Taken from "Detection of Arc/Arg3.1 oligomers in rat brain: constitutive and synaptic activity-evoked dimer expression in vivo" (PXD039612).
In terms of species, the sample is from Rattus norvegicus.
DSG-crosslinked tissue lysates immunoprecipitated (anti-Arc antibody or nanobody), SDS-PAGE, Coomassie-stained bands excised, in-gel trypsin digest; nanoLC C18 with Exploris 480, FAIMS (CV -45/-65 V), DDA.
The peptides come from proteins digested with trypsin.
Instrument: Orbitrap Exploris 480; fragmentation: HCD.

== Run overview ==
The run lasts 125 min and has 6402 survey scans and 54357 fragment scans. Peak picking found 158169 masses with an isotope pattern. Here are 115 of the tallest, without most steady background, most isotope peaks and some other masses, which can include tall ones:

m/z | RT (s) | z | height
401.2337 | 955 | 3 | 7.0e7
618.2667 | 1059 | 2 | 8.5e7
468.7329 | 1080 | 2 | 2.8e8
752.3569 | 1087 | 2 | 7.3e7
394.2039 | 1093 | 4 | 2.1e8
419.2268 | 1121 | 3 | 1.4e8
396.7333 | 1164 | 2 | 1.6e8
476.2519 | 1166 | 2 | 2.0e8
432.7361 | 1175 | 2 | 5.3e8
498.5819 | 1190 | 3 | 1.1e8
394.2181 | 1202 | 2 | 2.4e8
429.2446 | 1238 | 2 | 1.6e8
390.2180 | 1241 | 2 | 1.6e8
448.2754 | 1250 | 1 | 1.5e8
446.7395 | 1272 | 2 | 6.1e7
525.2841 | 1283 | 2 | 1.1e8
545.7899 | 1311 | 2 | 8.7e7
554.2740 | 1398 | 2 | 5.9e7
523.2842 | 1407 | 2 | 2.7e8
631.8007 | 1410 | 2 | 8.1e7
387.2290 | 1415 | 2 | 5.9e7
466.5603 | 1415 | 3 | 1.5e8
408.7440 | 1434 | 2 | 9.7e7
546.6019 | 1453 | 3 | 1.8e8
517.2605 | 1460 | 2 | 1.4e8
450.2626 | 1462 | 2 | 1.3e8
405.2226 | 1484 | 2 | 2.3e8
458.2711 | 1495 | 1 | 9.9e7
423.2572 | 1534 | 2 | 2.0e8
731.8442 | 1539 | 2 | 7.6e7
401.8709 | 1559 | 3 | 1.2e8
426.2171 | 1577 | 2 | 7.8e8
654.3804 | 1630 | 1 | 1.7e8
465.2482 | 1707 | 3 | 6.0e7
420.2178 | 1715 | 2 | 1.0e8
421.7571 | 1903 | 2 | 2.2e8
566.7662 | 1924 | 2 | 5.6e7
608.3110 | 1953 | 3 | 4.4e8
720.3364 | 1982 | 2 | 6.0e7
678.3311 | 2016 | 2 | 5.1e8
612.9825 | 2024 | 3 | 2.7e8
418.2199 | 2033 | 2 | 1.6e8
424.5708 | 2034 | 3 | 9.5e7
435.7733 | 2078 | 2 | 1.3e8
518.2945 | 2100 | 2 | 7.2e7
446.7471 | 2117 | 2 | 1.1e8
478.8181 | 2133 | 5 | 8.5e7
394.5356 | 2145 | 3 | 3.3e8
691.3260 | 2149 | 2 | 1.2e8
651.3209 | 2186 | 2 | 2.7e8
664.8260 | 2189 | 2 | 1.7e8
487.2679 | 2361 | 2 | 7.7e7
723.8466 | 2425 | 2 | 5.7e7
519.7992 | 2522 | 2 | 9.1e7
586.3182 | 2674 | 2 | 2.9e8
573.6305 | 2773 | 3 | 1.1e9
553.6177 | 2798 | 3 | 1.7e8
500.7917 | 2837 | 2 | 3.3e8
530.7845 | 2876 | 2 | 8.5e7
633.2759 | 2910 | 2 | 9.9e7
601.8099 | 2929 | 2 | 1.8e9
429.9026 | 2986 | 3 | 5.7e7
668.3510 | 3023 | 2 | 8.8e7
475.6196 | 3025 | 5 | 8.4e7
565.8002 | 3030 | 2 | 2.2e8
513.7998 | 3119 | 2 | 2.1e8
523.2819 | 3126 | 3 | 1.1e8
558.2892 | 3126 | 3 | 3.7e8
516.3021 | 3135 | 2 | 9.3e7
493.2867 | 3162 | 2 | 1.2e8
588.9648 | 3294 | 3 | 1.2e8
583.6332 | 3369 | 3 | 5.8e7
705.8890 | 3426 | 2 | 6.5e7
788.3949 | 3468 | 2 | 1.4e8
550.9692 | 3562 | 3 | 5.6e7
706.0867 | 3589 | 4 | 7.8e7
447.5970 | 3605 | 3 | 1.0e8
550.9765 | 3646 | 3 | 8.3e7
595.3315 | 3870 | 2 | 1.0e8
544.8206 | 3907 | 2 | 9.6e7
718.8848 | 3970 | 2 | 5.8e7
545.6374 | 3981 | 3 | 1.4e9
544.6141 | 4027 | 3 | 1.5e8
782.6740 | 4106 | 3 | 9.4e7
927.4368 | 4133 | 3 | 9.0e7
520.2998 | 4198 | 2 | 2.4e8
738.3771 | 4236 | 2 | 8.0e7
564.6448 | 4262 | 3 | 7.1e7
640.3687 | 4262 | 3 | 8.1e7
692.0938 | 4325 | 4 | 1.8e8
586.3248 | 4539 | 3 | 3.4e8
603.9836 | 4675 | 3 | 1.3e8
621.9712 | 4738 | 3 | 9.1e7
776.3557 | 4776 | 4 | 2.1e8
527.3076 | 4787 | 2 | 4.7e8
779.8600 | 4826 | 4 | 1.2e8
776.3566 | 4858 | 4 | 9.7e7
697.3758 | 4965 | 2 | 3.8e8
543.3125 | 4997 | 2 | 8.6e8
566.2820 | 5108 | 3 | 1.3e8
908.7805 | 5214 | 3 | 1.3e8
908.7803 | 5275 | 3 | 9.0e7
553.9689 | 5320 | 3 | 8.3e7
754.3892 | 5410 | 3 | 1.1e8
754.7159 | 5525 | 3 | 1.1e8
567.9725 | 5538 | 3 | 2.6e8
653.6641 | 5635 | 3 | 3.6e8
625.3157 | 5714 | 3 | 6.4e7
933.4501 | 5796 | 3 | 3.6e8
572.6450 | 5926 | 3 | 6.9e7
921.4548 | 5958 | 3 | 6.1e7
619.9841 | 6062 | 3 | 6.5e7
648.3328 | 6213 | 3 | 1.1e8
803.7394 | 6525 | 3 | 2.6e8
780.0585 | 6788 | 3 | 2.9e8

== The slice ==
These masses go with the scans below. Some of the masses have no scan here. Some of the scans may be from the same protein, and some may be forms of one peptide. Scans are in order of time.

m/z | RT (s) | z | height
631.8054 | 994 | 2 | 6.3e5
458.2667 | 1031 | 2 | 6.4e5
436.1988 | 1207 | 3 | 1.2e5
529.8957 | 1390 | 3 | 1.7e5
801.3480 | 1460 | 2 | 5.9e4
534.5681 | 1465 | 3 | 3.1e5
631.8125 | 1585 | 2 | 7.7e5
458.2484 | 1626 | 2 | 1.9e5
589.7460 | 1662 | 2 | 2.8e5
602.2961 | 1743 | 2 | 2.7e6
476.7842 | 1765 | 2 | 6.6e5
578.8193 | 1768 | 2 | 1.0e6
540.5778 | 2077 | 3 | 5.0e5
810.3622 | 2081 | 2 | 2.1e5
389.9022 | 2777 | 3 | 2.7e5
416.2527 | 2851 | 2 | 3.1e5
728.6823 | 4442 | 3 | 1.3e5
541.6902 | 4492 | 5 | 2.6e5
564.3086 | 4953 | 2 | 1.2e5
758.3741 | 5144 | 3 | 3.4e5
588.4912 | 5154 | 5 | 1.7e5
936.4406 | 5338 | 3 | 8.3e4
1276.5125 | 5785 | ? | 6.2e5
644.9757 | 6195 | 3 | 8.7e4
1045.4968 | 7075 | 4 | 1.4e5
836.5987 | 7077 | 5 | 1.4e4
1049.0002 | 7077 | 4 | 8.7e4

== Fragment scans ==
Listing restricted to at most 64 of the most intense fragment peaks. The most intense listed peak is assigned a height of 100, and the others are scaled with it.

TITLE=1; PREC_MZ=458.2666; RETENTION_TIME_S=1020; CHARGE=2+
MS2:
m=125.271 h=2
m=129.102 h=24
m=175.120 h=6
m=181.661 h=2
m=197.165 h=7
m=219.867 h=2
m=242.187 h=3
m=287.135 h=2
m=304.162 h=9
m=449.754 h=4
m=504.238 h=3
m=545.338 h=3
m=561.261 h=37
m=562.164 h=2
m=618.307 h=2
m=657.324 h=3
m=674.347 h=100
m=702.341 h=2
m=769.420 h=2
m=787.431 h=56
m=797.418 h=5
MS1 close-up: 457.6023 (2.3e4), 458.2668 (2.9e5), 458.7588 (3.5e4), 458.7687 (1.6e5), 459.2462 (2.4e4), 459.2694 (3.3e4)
Fragment matches:
175.120 y1 +R
304.162 y2 +E
504.238 y4 +AE
561.261 y5 +G
674.347 y6 +L
787.431 y7 +L
242.187 b2 +KL
287.135 y2-NH3
657.324 y6-NH3
769.420 y7-H2O
449.754 prec-NH3++
Match: KLLGAEER
Confidence: confident
Other contenders: nothing close
From: Septin-4 (Septin4, A0A096MJN4)

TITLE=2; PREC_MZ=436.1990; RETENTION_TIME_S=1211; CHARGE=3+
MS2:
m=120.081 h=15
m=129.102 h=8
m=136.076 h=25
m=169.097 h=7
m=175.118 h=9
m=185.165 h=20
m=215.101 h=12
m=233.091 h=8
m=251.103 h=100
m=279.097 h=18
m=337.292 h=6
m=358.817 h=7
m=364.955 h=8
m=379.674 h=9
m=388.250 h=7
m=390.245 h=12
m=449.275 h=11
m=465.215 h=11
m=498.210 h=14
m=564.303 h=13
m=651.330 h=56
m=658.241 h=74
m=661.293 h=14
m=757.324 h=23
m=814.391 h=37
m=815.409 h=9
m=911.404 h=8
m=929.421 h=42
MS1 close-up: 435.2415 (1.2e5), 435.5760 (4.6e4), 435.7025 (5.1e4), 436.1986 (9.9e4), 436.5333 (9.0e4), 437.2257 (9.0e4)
Fragment matches:
449.275 y4
564.303 y5 +D
651.330 y6 +S
814.391 y7 +Y
929.421 y8 +D
465.215 y8++
279.097 b2 +DY
129.102 y1-H2O
911.404 y8-H2O
251.103 a2
215.101 int(VD)
136.076 immonium Y
Match: DYVDYSDSSKK
Confidence: confident
Other contenders: nothing close
From: H/ACA ribonucleoprotein complex subunit DKC1 (Dkc1, P40615)

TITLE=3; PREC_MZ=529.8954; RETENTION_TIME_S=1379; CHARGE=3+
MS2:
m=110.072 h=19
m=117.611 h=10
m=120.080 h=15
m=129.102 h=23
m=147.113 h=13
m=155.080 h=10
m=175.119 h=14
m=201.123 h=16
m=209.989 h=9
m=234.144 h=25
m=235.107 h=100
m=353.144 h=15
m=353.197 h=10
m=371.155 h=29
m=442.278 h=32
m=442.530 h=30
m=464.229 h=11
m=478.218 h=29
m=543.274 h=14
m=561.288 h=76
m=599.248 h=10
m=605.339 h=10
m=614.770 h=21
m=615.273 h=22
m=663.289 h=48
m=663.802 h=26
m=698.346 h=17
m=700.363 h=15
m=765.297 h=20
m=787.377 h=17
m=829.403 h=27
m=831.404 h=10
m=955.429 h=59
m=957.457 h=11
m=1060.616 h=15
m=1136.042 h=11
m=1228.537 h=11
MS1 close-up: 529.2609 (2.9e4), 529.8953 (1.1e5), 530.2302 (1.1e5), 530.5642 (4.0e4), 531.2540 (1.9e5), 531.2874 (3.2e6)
Fragment matches:
147.113 y1 +K
234.144 y2 +S
464.229 y4 +TE
561.288 y5 +P
698.346 y6 +H
955.429 y8 +PC(cam)
478.218 y8++
1228.537 y11 +GSE
614.770 y11++
663.289 y12++ +P
442.530 y12+++
129.102 y1-H2O
543.274 y5-H2O
235.107 a2
155.080 int(PG)
371.155 int(PGSE)
110.072 immonium H
120.080 immonium F
615.273 y11++ iso1
Match: DFPGSEPC(cam)HPTESK
Confidence: confident
Other contenders: nothing close
From: Septin-4 (Septin4, A0A096MJN4)

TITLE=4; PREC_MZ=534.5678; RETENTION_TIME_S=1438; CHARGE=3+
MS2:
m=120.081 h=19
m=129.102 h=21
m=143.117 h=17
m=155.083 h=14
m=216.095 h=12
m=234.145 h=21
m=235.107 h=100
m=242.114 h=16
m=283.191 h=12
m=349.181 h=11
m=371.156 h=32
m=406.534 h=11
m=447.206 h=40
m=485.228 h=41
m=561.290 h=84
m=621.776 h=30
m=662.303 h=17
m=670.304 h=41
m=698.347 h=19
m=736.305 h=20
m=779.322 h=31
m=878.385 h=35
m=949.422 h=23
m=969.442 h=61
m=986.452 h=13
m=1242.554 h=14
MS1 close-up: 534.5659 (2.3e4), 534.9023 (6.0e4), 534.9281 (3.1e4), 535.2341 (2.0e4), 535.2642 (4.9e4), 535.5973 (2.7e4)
Fragment matches:
234.145 y2 +SK
561.290 y5 +PTE
698.347 y6 +H
969.442 y8 +PC(pam)
485.228 y8++
1242.554 y11 +GSE
621.776 y11++
670.304 y12++ +P
129.102 y1-H2O
447.206 y4-NH3
235.107 a2
155.083 int(PG)
242.114 int(PGS)
371.156 int(PGSE)
120.081 immonium F
Match: DFPGSEPC(pam)HPTESK
Confidence: possible
Other contenders: nothing close
From: Septin-4 (Septin4, A0A096MJN4), if the peptide is right

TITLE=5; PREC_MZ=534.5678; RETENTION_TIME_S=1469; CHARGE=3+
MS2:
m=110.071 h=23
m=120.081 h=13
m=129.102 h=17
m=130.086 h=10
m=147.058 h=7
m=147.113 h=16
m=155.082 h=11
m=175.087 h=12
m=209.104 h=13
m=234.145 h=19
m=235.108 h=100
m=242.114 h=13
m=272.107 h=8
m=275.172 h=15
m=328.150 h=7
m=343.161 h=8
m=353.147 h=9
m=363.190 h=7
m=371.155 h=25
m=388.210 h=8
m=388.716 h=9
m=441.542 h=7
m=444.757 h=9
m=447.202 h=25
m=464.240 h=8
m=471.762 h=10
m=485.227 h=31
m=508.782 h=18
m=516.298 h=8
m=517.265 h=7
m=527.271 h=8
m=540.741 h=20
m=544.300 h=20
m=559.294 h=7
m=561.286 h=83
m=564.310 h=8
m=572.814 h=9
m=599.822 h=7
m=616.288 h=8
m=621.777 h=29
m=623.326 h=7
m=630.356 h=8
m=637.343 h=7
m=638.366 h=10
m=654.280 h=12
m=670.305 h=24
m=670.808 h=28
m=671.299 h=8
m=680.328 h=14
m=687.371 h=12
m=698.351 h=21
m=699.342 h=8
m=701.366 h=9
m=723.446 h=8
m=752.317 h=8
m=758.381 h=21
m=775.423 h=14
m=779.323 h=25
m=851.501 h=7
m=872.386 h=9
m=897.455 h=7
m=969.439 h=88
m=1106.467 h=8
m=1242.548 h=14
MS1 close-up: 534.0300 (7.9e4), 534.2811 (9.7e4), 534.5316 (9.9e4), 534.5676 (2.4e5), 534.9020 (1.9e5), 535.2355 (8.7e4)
Compared with scan 3, the neutral mass is about 14.02 Da heavier. Shared peaks include scan 3's y1, y2, y4, y5 and y6. Moved by the same mass, divided by the ion's charge: scan 3's y8 to 969.439, y8++ to 485.227, y11 to 1242.548, y11++ to 621.777, y12++ to 670.305.
Fragment matches:
147.113 y1 +K
234.145 y2 +S
363.190 y3 +E
464.240 y4 +T
561.286 y5 +P
698.351 y6 +H
872.386 y7 +C(pam)
969.439 y8 +P
485.227 y8++
1242.548 y11 +GSE
621.777 y11++
670.305 y12++ +P
129.102 y1-H2O
130.086 y1-NH3
447.202 y4-NH3
680.328 y6-H2O
540.741 y9-H2O++
235.108 a2
155.082 int(PG)
242.114 int(PGS)
272.107 int(PC(pam))
328.150 int(PTE)
371.155 int(PGSE)
110.071 immonium H
120.081 immonium F
670.808 y12++ iso1
Match: DFPGSEPC(pam)HPTESK
Confidence: probable
Other contenders: nothing close
From: Septin-4 (Septin4, A0A096MJN4)

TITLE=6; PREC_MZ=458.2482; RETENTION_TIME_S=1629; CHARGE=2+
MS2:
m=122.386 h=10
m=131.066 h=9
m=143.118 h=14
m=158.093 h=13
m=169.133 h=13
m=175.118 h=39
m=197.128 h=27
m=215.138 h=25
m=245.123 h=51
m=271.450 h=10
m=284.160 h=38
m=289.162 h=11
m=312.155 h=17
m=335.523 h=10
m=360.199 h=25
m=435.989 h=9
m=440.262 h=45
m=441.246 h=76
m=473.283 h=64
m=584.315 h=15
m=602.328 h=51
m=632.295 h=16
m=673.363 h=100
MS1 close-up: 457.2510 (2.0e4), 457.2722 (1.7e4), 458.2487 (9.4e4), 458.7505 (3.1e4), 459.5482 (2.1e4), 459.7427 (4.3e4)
Fragment matches:
175.118 y1 +R
289.162 y2 +N
360.199 y3 +A
473.283 y4 +L
602.328 y5 +E
673.363 y6 +A
158.093 y1-NH3
584.315 y5-H2O
215.138 a2
Match: ELAELANR
Confidence: confident
Other contenders: nothing close
From: G protein-activated inward rectifier potassium channel 2 (Kcnj6, P48550)

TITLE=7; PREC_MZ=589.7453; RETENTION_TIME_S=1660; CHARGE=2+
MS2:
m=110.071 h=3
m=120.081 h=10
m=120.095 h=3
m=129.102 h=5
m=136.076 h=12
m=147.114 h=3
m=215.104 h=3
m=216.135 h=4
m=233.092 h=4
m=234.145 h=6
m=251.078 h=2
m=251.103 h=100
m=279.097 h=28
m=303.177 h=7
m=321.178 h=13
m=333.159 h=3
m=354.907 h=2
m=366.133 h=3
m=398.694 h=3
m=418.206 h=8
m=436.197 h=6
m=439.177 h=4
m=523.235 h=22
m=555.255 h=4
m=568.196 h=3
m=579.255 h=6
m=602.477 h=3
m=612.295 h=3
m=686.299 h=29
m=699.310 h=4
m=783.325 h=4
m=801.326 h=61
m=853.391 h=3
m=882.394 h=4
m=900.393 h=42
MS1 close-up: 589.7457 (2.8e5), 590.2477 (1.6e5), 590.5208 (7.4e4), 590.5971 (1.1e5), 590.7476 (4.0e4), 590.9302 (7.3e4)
Against scan 2, this peptide measures about 128.10 Da lighter. Shared peaks include scan 2's b2. Moved by the same mass: scan 2's y4 to 321.178 (y3 here), y6 to 523.235 (y5 here), y7 to 686.299 (y6 here), y8 to 801.326 (y7 here).
Fragment matches:
147.114 y1 +K
234.145 y2 +S
321.178 y3 +S
523.235 y5 +SD
686.299 y6 +Y
801.326 y7 +D
900.393 y8 +V
279.097 b2 +DY
129.102 y1-H2O
216.135 y2-H2O
251.103 a2
215.104 int(VD)
136.076 immonium Y
Match: DYVDYSDSSK
Confidence: confident
Other contenders: nothing close
From: H/ACA ribonucleoprotein complex subunit DKC1 (Dkc1, P40615)

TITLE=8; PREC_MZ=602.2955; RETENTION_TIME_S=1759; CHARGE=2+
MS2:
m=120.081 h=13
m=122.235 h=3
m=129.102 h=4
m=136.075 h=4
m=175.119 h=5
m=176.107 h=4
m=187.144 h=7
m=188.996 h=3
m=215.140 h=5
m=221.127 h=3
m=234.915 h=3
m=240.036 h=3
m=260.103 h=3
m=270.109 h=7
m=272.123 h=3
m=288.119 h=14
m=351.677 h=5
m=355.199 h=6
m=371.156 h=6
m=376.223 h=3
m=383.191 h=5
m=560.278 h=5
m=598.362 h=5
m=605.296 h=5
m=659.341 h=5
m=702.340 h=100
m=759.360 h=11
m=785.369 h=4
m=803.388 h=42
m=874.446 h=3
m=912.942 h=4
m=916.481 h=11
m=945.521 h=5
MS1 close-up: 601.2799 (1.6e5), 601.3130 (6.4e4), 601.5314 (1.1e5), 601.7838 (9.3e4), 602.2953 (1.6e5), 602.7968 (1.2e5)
Fragment matches:
175.119 y1 +R
605.296 y5
702.340 y6 +P
351.677 y6++
803.388 y7 +T
916.481 y8 +L
288.119 b3 +ADT
785.369 y7-H2O
270.109 b3-H2O
383.191 b4-H2O
187.144 int(TL-CO)
215.140 int(TL)
Match: ADTLTPSEVDR
Confidence: confident
Other contenders: nothing close
From: Septin-4 (Septin4, A0A096MJN4)

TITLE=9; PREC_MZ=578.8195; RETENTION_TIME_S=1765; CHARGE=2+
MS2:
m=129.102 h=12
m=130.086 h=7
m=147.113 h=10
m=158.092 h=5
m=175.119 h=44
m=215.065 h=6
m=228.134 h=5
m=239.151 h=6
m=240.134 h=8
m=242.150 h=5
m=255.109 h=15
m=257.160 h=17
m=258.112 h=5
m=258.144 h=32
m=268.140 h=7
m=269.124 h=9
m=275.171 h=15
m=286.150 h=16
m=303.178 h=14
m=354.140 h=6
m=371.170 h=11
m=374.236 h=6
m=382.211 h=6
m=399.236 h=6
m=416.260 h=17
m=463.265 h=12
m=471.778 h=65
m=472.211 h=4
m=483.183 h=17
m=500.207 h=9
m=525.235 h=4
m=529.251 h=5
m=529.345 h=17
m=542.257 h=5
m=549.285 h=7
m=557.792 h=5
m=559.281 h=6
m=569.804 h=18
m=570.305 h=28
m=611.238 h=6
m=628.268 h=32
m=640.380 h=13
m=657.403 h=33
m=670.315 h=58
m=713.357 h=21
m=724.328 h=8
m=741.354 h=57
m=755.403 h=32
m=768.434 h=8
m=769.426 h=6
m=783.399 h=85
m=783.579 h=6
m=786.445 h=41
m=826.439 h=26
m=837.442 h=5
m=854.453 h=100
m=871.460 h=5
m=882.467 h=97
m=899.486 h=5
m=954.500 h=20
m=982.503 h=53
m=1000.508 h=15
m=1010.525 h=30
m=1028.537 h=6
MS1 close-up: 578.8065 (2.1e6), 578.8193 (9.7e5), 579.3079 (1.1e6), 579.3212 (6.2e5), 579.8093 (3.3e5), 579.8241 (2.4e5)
Fragment matches:
147.113 y1 +K
275.171 y2 +Q
374.236 y3 +V
542.257 b4
670.315 b5 +Q
783.399 b6 +L
882.467 b7 +V
1010.525 b8 +Q
129.102 y1-H2O
130.086 y1-NH3
257.160 y2-H2O
258.144 y2-NH3
755.403 a6
570.305 prec-NH3++
Match: (ac)-VDREQLVQK
Confidence: likely
Other contenders: nothing close
From: 14-3-3 protein gamma (Ywhag, P61983), if the peptide is right

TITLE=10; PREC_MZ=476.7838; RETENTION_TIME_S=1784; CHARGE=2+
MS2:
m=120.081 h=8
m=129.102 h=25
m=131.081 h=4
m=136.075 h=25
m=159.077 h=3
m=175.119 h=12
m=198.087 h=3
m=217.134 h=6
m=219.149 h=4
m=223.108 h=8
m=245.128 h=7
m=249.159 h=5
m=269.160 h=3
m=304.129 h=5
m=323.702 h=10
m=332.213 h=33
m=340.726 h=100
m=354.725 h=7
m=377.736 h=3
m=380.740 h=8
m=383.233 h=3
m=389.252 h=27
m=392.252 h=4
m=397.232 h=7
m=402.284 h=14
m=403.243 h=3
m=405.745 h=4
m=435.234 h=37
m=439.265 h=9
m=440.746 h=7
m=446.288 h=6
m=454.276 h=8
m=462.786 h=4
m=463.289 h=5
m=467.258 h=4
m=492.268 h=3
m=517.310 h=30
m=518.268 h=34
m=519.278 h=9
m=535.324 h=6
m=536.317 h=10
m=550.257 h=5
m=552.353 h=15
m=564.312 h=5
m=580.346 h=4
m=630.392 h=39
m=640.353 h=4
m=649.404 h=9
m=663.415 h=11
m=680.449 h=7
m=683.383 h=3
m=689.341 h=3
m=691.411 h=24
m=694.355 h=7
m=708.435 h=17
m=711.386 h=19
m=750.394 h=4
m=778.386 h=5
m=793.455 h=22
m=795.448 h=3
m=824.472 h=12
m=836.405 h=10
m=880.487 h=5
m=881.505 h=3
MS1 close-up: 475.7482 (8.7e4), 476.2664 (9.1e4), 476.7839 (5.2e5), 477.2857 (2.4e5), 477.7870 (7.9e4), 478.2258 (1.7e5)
Fragment matches:
175.119 y1 +R
564.312 y4 +FLE
824.472 y6 +FL
389.252 b3 +KFL
536.317 b4 +F
649.404 b5 +L
120.081 immonium F
Match: KFLFLER
Confidence: probable
Other contenders: KLFFLER - unlikely
From: Zinc finger protein 655 (Zfp655, A0A8I5ZQZ7)

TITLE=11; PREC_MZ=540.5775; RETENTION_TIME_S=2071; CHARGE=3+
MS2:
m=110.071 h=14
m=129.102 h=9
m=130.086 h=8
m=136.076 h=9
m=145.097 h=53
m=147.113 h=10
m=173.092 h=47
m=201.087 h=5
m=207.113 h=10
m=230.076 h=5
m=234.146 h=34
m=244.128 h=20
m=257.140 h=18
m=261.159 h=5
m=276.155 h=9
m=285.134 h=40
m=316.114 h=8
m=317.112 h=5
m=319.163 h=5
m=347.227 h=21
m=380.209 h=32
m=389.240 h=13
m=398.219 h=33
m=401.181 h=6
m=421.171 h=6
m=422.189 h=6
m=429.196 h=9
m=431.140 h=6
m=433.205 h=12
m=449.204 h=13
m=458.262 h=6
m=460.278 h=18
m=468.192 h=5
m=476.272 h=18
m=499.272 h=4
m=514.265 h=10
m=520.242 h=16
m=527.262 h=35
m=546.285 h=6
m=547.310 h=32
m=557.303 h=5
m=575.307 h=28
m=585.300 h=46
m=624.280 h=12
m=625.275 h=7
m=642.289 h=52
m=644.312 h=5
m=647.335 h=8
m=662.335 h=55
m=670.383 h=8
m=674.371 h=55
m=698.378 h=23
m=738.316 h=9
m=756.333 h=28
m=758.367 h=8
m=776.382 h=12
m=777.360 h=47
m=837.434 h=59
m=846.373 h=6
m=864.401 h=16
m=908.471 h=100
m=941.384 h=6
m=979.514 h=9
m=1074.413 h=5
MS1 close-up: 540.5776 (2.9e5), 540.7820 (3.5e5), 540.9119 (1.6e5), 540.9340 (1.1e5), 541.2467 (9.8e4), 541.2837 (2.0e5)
Fragment matches:
147.113 y1 +K
234.146 y2 +S
347.227 y3 +L
476.272 y4 +E
547.310 y5 +A
662.335 y6 +D
777.360 y7 +D
864.401 y8 +S
285.134 b2 +HF
398.219 b3 +L
527.262 b4 +E
642.289 b5 +D
756.333 b6 +N
422.189 b7++ +S
129.102 y1-H2O
130.086 y1-NH3
458.262 y4-H2O
380.209 b3-H2O
624.280 b5-H2O
738.316 b6-H2O
257.140 a2
173.092 int(AE-CO)
201.087 int(AE)
230.076 int(DN)
261.159 int(FL)
316.114 int(DAE)
429.196 int(DAEL)
431.140 int(DDAE)
110.071 immonium H
Match: HFLEDNSDDAELSK
Confidence: confident
Other contenders: nothing close
From: Septin-4 (Septin4, A0A096MJN4)

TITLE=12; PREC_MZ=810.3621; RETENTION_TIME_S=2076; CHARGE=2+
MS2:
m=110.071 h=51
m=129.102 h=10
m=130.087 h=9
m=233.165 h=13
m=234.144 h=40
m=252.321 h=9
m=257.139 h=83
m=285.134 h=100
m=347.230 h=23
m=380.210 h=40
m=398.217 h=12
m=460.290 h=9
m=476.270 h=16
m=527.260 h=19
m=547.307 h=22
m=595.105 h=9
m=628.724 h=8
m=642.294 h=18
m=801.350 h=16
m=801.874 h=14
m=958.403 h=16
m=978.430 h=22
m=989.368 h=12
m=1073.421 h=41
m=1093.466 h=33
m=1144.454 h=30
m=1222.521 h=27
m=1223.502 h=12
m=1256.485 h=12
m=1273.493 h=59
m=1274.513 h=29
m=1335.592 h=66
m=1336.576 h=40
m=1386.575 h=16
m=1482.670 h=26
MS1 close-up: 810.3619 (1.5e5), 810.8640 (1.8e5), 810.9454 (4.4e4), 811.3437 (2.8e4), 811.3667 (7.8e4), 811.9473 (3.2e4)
The same neutral mass as scan 11, in a different charge state and at about the same time. Recurring here: that scan's b2, b3, b4, b5, y2, y3, y4 and y5.
Fragment matches:
234.144 y2 +SK
347.230 y3 +L
476.270 y4 +E
547.307 y5 +A
978.430 y9
1093.466 y10 +D
1222.521 y11 +E
1335.592 y12 +L
1482.670 y13 +F
285.134 b2 +HF
398.217 b3 +L
527.260 b4 +E
642.294 b5 +D
958.403 b8 +NSD
1073.421 b9 +D
1144.454 b10 +A
1273.493 b11 +E
1386.575 b12 +L
129.102 y1-H2O
130.087 y1-NH3
380.210 b3-H2O
1256.485 b11-NH3
257.139 a2
801.350 prec-H2O++
110.071 immonium H
Match: HFLEDNSDDAELSK
Confidence: confident
Other contenders: nothing close
From: Septin-4 (Septin4, A0A096MJN4)

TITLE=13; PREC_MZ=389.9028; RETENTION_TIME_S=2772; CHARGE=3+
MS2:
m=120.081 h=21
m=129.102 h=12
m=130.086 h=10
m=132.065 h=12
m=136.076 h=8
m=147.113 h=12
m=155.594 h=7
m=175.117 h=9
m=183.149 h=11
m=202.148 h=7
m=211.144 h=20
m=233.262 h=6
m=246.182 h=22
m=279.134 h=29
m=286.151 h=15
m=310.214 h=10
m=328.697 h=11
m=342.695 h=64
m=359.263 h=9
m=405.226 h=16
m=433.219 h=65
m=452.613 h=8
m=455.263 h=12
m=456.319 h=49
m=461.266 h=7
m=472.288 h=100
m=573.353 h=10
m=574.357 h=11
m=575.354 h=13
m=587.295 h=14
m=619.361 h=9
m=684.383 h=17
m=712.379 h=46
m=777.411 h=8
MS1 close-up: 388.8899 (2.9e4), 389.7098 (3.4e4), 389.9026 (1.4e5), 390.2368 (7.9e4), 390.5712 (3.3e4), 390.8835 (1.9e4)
Fragment matches: no ion series assigned
Match: unknown

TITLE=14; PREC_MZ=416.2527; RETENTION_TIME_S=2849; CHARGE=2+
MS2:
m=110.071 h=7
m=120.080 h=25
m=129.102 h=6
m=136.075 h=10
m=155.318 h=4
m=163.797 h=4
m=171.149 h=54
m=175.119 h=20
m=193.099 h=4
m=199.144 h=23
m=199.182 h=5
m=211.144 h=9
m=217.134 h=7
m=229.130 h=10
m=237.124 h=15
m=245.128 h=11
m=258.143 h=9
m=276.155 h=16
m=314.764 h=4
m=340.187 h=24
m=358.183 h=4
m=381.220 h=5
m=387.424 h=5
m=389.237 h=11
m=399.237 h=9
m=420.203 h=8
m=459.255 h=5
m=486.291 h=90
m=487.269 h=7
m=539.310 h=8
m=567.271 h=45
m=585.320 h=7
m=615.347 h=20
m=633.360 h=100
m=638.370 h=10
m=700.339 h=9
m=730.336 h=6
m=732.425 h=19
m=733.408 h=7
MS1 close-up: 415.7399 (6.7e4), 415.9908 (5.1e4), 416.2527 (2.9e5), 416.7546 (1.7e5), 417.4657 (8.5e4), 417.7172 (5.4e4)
Fragment matches:
276.155 y2 +EK
389.237 y3 +L
486.291 y4 +P
633.360 y5 +F
732.425 y6 +V
199.144 b2 +VV
129.102 y1-H2O
258.143 y2-H2O
615.347 y5-H2O
171.149 a2
211.144 int(PL)
217.134 int(FP-CO)
245.128 int(FP)
340.187 int(PLE)
120.080 immonium F
Match: VVFPLEK
Confidence: confident
Other contenders: nothing close
From: H/ACA ribonucleoprotein complex subunit DKC1 (Dkc1, P40615)

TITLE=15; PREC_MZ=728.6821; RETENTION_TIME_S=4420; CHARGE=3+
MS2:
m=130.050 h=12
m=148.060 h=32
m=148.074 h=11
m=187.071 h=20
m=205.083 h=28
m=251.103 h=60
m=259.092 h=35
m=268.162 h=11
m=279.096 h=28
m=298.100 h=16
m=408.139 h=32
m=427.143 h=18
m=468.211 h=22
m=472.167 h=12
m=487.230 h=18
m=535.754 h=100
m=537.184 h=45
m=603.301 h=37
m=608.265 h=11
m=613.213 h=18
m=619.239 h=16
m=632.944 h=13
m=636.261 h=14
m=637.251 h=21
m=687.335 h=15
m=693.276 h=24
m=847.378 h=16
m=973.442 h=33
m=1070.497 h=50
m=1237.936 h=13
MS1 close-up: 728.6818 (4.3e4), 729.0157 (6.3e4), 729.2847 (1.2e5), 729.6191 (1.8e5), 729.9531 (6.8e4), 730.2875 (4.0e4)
Fragment matches:
603.301 y5
973.442 y9
487.230 y9++
1070.497 y10 +P
535.754 y10++
637.251 b6
847.378 b8 +PI
472.167 b5-H2O
619.239 b6-H2O
468.211 int(PPGTD)
Match: ESGTDFPIPAVPPGTDPETEK
Confidence: probable
Other contenders: nothing close
From: Septin-4 (Septin4, A0A096MJN4)

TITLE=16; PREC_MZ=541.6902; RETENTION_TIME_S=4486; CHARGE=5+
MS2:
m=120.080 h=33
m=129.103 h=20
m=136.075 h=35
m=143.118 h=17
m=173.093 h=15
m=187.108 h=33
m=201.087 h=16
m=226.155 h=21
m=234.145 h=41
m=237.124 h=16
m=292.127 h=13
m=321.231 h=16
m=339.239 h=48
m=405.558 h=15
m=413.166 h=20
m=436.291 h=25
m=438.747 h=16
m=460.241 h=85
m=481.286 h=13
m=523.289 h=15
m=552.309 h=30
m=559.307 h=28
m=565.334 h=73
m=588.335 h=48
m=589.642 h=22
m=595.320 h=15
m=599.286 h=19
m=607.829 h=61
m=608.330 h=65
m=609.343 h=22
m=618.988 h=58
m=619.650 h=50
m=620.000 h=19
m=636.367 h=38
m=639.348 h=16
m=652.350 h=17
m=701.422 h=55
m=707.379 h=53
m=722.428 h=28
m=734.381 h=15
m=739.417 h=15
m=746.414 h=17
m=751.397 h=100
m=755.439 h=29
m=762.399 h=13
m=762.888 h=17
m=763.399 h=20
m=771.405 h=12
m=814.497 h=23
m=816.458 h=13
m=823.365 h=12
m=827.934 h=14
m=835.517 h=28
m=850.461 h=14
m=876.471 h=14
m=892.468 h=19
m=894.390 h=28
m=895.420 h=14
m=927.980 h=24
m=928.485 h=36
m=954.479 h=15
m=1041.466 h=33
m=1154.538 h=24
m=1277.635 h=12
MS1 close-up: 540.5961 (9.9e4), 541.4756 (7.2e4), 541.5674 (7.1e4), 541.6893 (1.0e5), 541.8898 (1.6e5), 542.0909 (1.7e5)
Fragment matches:
234.145 y2 +SK
460.241 y4 +PE
588.335 y5 +K
701.422 y6 +I
814.497 y7 +L
481.286 y8++ +F
707.379 y12++
771.405 y13++ +Q
827.934 y14++ +I
892.468 y15++ +E
595.320 y15+++
927.980 y16++ +A
618.988 y16+++
226.155 b2 +KP
339.239 b3 +L
436.291 b4 +P
565.334 b5 +E
636.367 b6 +A
751.397 b7 +D
850.461 b8 +V
129.103 y1-H2O
173.093 y3-H2O++
762.399 y13-H2O++
762.888 y13-NH3++
321.231 b3-H2O
734.381 b7-NH3
201.087 int(EA)
413.166 int(PEAD)
120.080 immonium F
928.485 y16++ iso1
Match: KPLPEADVAEIQHAEDFLIKPESK
Confidence: confident
Other contenders: nothing close
From: H/ACA ribonucleoprotein complex subunit DKC1 (Dkc1, P40615)

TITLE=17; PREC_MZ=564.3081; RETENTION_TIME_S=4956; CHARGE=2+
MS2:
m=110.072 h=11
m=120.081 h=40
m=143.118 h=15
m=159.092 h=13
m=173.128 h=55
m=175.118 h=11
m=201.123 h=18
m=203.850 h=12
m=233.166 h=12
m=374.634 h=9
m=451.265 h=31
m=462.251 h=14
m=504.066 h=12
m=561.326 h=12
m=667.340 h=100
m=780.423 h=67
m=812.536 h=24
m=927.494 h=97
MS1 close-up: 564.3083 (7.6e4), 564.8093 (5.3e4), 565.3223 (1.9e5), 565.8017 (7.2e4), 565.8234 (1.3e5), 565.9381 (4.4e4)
Fragment matches:
175.118 y1 +R
451.265 y3 +LY
667.340 y5 +TD
780.423 y6 +L
927.494 y7 +F
201.123 b2 +SL
173.128 a2
120.081 immonium F
Match: SLFLTDLYR
Confidence: confident
Other contenders: nothing close
From: Septin-4 (Septin4, A0A096MJN4)

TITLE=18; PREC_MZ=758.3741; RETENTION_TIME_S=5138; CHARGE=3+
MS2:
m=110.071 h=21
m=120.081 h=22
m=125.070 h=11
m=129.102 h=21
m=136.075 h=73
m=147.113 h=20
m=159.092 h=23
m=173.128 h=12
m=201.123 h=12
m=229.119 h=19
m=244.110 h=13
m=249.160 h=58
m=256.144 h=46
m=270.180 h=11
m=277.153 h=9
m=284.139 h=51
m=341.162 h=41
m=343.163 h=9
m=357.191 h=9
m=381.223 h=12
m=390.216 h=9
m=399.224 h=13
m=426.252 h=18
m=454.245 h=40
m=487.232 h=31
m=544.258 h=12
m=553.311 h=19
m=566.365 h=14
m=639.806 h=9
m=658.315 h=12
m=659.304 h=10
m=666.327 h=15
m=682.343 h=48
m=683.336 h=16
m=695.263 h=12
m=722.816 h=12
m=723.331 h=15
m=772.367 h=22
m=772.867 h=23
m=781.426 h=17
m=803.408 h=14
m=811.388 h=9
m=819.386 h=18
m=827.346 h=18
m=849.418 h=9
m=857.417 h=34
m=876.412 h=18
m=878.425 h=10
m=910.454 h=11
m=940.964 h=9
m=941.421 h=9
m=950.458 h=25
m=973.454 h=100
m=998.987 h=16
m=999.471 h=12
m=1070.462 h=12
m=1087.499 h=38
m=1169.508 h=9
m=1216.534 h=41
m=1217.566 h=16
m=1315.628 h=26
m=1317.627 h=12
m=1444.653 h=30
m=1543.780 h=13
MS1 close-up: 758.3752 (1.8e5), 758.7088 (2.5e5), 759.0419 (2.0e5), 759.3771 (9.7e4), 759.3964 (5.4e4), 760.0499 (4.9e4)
Fragment matches: no ion series assigned
Match: unidentified

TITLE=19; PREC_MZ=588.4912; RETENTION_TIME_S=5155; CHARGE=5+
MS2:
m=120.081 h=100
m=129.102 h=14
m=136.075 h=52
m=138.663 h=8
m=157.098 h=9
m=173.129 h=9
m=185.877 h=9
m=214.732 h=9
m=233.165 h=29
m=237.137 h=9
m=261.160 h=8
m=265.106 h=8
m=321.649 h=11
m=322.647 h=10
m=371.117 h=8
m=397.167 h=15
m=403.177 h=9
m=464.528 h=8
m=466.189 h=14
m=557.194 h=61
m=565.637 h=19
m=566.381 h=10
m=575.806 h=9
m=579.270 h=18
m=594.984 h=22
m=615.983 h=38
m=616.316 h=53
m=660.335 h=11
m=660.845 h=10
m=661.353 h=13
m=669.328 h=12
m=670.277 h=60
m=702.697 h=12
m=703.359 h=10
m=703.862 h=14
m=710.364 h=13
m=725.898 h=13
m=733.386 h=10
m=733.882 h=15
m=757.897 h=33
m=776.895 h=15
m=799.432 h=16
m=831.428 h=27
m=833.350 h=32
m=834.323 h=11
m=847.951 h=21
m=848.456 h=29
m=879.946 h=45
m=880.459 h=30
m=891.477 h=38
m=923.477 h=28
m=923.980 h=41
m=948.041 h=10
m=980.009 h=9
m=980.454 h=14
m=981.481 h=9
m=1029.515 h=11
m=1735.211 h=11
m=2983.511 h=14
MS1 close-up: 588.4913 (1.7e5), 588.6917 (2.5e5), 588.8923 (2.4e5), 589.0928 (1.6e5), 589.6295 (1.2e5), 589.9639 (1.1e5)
Fragment matches:
669.328 y5
575.806 y9++
660.845 y11++ +GL
757.897 y13++ +GH
831.428 y14++ +F
879.946 y15++ +P
923.477 y16++ +S
615.983 y16+++
980.009 y17++ +I
702.697 y18+++ +F
237.137 b2 +VH
397.167 b3 +C(cam)
557.194 b4 +C(cam)
670.277 b5 +L
833.350 b6 +Y
129.102 y1-H2O
725.898 y13-CH4SO++
799.432 y14-CH4SO++
847.951 y15-CH4SO++
891.477 y16-CH4SO++
233.165 int(FI-CO)
261.160 int(FI)
120.081 immonium F
136.075 immonium Y
616.316 y16+++ iso1
661.353 y11++ iso1
848.456 y15-CH4SO++ iso1
923.980 y16++ iso1
Match: VHC(cam)C(cam)LYFISPFGHGLRPLDVEFM(ox)K
Confidence: confident
Other contenders: nothing close
From: Septin-4 (Septin4, A0A096MJN4)

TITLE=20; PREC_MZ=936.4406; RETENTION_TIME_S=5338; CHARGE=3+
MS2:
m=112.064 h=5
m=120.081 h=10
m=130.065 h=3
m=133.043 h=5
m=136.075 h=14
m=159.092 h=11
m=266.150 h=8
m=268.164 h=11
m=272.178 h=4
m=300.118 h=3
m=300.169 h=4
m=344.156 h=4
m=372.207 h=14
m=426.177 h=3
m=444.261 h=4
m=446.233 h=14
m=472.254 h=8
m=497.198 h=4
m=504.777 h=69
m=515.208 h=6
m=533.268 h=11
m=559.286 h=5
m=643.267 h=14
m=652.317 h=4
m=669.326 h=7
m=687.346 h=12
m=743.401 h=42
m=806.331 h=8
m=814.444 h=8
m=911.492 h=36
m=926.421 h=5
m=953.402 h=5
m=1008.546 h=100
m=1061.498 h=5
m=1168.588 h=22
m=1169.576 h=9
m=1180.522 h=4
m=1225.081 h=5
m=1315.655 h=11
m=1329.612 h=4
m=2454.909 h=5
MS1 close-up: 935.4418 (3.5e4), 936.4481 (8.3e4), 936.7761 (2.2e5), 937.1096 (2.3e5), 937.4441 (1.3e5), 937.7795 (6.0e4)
Fragment matches:
446.233 y4
533.268 y5 +S
743.401 y7 +PL
372.207 y7++
814.444 y8 +A
911.492 y9 +P
1008.546 y10 +P
504.777 y10++
1168.588 y11 +C(cam)
1315.655 y12 +F
472.254 b4
559.286 b5 +S
687.346 b6 +Q
1329.612 b12
268.164 b3-H2O
669.326 b6-H2O
444.261 a4
266.150 int(PPA)
272.178 int(LW-CO)
300.118 int(PSD)
300.169 int(LW)
344.156 int(SQQ)
426.177 int(C(cam)PPA)
515.208 int(PSDSQ)
643.267 int(PSDSQQ)
120.081 immonium F
133.043 immonium C(cam)
136.075 immonium Y
159.092 immonium W
Match: ATLWSQPSDSQQYFC(cam)PPAPLSPSSR
Confidence: confident
Other contenders: nothing close
From: Septin-4 (Septin4, A0A096MJN4)

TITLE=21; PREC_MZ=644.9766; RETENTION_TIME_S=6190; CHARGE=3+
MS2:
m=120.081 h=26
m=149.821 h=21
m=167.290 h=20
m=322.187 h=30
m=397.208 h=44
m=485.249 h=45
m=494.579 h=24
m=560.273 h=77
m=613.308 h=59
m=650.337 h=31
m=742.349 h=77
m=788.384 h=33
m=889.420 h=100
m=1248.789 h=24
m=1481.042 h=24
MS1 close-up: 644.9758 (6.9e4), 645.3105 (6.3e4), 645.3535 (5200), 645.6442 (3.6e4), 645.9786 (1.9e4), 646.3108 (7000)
Fragment matches:
322.187 y2 +FR
485.249 y3 +Y
613.308 y4 +Q
742.349 y5 +E
889.420 y6 +F
397.208 b4
560.273 b5 +Y
788.384 b7 +ID
120.081 immonium F
Match: PVAEYIDQQFEQYFR
Confidence: confident
Other contenders: nothing close
From: Septin-4 (Septin4, A0A096MJN4)

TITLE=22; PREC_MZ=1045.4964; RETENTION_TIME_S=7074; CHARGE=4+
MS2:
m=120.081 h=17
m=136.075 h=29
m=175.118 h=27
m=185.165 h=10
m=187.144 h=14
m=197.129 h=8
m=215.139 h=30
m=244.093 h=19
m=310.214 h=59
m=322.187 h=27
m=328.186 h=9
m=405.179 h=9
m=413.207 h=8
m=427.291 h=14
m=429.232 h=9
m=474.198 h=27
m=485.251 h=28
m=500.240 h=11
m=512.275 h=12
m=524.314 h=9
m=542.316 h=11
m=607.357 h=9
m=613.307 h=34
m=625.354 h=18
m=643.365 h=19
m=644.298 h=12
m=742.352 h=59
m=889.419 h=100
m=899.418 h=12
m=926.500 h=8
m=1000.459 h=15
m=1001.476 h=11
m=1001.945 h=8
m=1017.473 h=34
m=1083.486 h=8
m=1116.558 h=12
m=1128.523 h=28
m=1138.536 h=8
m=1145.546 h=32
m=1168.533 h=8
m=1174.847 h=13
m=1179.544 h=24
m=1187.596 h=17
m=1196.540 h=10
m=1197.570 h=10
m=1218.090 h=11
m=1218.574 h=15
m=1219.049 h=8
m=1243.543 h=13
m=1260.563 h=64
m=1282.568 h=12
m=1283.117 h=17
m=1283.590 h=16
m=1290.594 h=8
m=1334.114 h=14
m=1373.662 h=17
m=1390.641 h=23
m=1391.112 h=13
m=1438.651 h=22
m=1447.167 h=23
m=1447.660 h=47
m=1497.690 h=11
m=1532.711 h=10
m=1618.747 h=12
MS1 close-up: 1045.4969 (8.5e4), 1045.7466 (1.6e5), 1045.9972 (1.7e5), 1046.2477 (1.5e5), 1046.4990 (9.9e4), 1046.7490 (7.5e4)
Relative to scan 21, this peptide measures about 2246.05 Da heavier. Recurring here: scan 21's y2, y3, y4, y5 and y6.
Fragment matches:
175.118 y1 +R
322.187 y2 +F
485.251 y3 +Y
613.307 y4 +Q
742.352 y5 +E
889.419 y6 +F
1017.473 y7 +Q
1145.546 y8 +Q
1260.563 y9 +D
1373.662 y10 +I
1282.568 y19++
1447.167 y22++ +NNT
1179.544 y29+++
215.139 b2 +LT
427.291 b4 +IV
542.316 b5 +D
643.365 b6 +T
1116.558 b11
1187.596 b12 +A
1000.459 y7-NH3
500.240 y7-H2O++
1128.523 y8-NH3
1243.543 y9-NH3
1438.651 y22-NH3++
197.129 b2-H2O
310.214 b3-H2O
524.314 b5-H2O
625.354 b6-H2O
926.500 b9-H2O
187.144 a2
244.093 int(DQ)
328.186 int(IVD)
405.179 int(QFE)
429.232 int(TIVD)
474.198 int(PGFGD)
120.081 immonium F
136.075 immonium Y
1447.660 y22++ iso1
Match: LTIVDTPGFGDAVNNTEC(cam)WRPVAEYIDQQFEQYFR
Confidence: confident
Other contenders: nothing close
From: Septin-4 (Septin4, A0A096MJN4)

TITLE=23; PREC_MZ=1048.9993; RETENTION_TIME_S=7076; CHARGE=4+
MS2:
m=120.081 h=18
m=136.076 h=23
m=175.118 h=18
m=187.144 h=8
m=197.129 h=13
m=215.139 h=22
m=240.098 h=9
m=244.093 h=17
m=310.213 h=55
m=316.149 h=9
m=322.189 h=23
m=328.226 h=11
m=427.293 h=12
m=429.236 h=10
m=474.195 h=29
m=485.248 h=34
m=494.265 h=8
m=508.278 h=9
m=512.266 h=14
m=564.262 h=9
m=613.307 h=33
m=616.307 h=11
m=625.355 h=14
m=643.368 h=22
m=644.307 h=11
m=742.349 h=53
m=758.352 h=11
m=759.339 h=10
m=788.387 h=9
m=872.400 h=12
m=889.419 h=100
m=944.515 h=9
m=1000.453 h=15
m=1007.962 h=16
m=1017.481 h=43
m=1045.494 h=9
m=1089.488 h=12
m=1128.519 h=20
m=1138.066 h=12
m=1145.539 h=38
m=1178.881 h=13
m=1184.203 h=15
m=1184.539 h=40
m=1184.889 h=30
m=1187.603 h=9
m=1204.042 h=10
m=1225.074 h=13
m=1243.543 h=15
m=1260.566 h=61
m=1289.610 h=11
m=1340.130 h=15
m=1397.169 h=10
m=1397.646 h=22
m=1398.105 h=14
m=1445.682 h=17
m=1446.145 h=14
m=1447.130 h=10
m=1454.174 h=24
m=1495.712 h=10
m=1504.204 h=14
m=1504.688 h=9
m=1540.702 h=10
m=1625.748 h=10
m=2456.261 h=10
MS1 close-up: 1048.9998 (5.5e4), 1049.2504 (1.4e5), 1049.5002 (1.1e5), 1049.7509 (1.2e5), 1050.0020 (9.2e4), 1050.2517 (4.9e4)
Compared with scan 22, the neutral mass is about 14.01 Da heavier. Recurring here: that scan's y2, y3, y4, y5, y6, y7, y8 and y9. Moved by the same mass, divided by the ion's charge: scan 22's y22++ to 1454.174, y29+++ to 1184.203.
Fragment matches:
175.118 y1 +R
322.189 y2 +F
485.248 y3 +Y
613.307 y4 +Q
742.349 y5 +E
889.419 y6 +F
1017.481 y7 +Q
1145.539 y8 +Q
1260.566 y9 +D
1138.066 y17++
1225.074 y18++ +C(pam)
1289.610 y19++ +E
1340.130 y20++ +T
1454.174 y22++ +NN
1184.203 y29+++
215.139 b2 +LT
328.226 b3 +I
427.293 b4 +V
643.368 b6 +DT
944.515 b9 +PGF
1187.603 b12 +GDA
872.400 y6-NH3
1000.453 y7-NH3
1128.519 y8-NH3
564.262 y8-H2O++
1243.543 y9-NH3
197.129 b2-H2O
310.213 b3-H2O
625.355 b6-H2O
187.144 a2
244.093 int(DQ)
316.149 int(VDT)
429.236 int(TIVD)
120.081 immonium F
136.076 immonium Y
1184.539 y29+++ iso1
Match: LTIVDTPGFGDAVNNTEC(pam)WRPVAEYIDQQFEQYFR
Confidence: probable
Other contenders: nothing close
From: Septin-4 (Septin4, A0A096MJN4)

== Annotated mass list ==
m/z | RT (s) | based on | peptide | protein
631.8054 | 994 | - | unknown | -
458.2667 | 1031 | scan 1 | KLLGAEER | Septin4
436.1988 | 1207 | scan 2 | DYVDYSDSSKK | Dkc1
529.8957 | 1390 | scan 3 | DFPGSEPC(cam)HPTESK | Septin4
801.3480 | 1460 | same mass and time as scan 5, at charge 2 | DFPGSEPC(pam)HPTESK | Septin4
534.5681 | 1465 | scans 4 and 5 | DFPGSEPC(pam)HPTESK | Septin4
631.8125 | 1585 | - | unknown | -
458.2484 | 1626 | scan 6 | ELAELANR | Kcnj6
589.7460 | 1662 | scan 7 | DYVDYSDSSK | Dkc1
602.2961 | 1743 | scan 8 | ADTLTPSEVDR | Septin4
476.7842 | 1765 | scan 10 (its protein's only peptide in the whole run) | KFLFLER | Zfp655 (rests on one peptide)
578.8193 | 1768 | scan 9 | (ac)-VDREQLVQK (uncertain) | Ywhag, if the peptide is right
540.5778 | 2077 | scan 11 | HFLEDNSDDAELSK | Septin4
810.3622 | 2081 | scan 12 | HFLEDNSDDAELSK | Septin4
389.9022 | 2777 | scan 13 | unknown | -
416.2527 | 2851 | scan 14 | VVFPLEK | Dkc1
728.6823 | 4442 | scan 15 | ESGTDFPIPAVPPGTDPETEK | Septin4
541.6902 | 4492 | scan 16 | KPLPEADVAEIQHAEDFLIKPESK | Dkc1
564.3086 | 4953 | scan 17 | SLFLTDLYR | Septin4
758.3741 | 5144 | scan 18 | unknown | -
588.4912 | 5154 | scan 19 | VHC(cam)C(cam)LYFISPFGHGLRPLDVEFM(ox)K | Septin4
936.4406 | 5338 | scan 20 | ATLWSQPSDSQQYFC(cam)PPAPLSPSSR | Septin4
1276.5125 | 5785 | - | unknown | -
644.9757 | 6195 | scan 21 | PVAEYIDQQFEQYFR | Septin4
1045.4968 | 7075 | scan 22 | LTIVDTPGFGDAVNNTEC(cam)WRPVAEYIDQQFEQYFR | Septin4
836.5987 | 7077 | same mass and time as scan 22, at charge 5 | LTIVDTPGFGDAVNNTEC(cam)WRPVAEYIDQQFEQYFR | Septin4
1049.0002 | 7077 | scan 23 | LTIVDTPGFGDAVNNTEC(pam)WRPVAEYIDQQFEQYFR | Septin4

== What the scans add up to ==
- Scans 1, 3, 5, 8, 11, 12, 15, 17, 19, 20, 21, 22 and 23: 10 peptides of Septin-4 (Septin4, A0A096MJN4). These scans cover residues 4-17, 21-34, 61-85, 144-152, 155-162, 185-219, 234-257, 272-282 and 412-432 of its 459 residues. Scan 4 may belong here too.
- Scans 2, 7, 14 and 16: 4 peptides of H/ACA ribonucleoprotein complex subunit DKC1 (Dkc1, P40615). These scans cover residues 21-44, 286-292 and 416-426 of its 509 residues.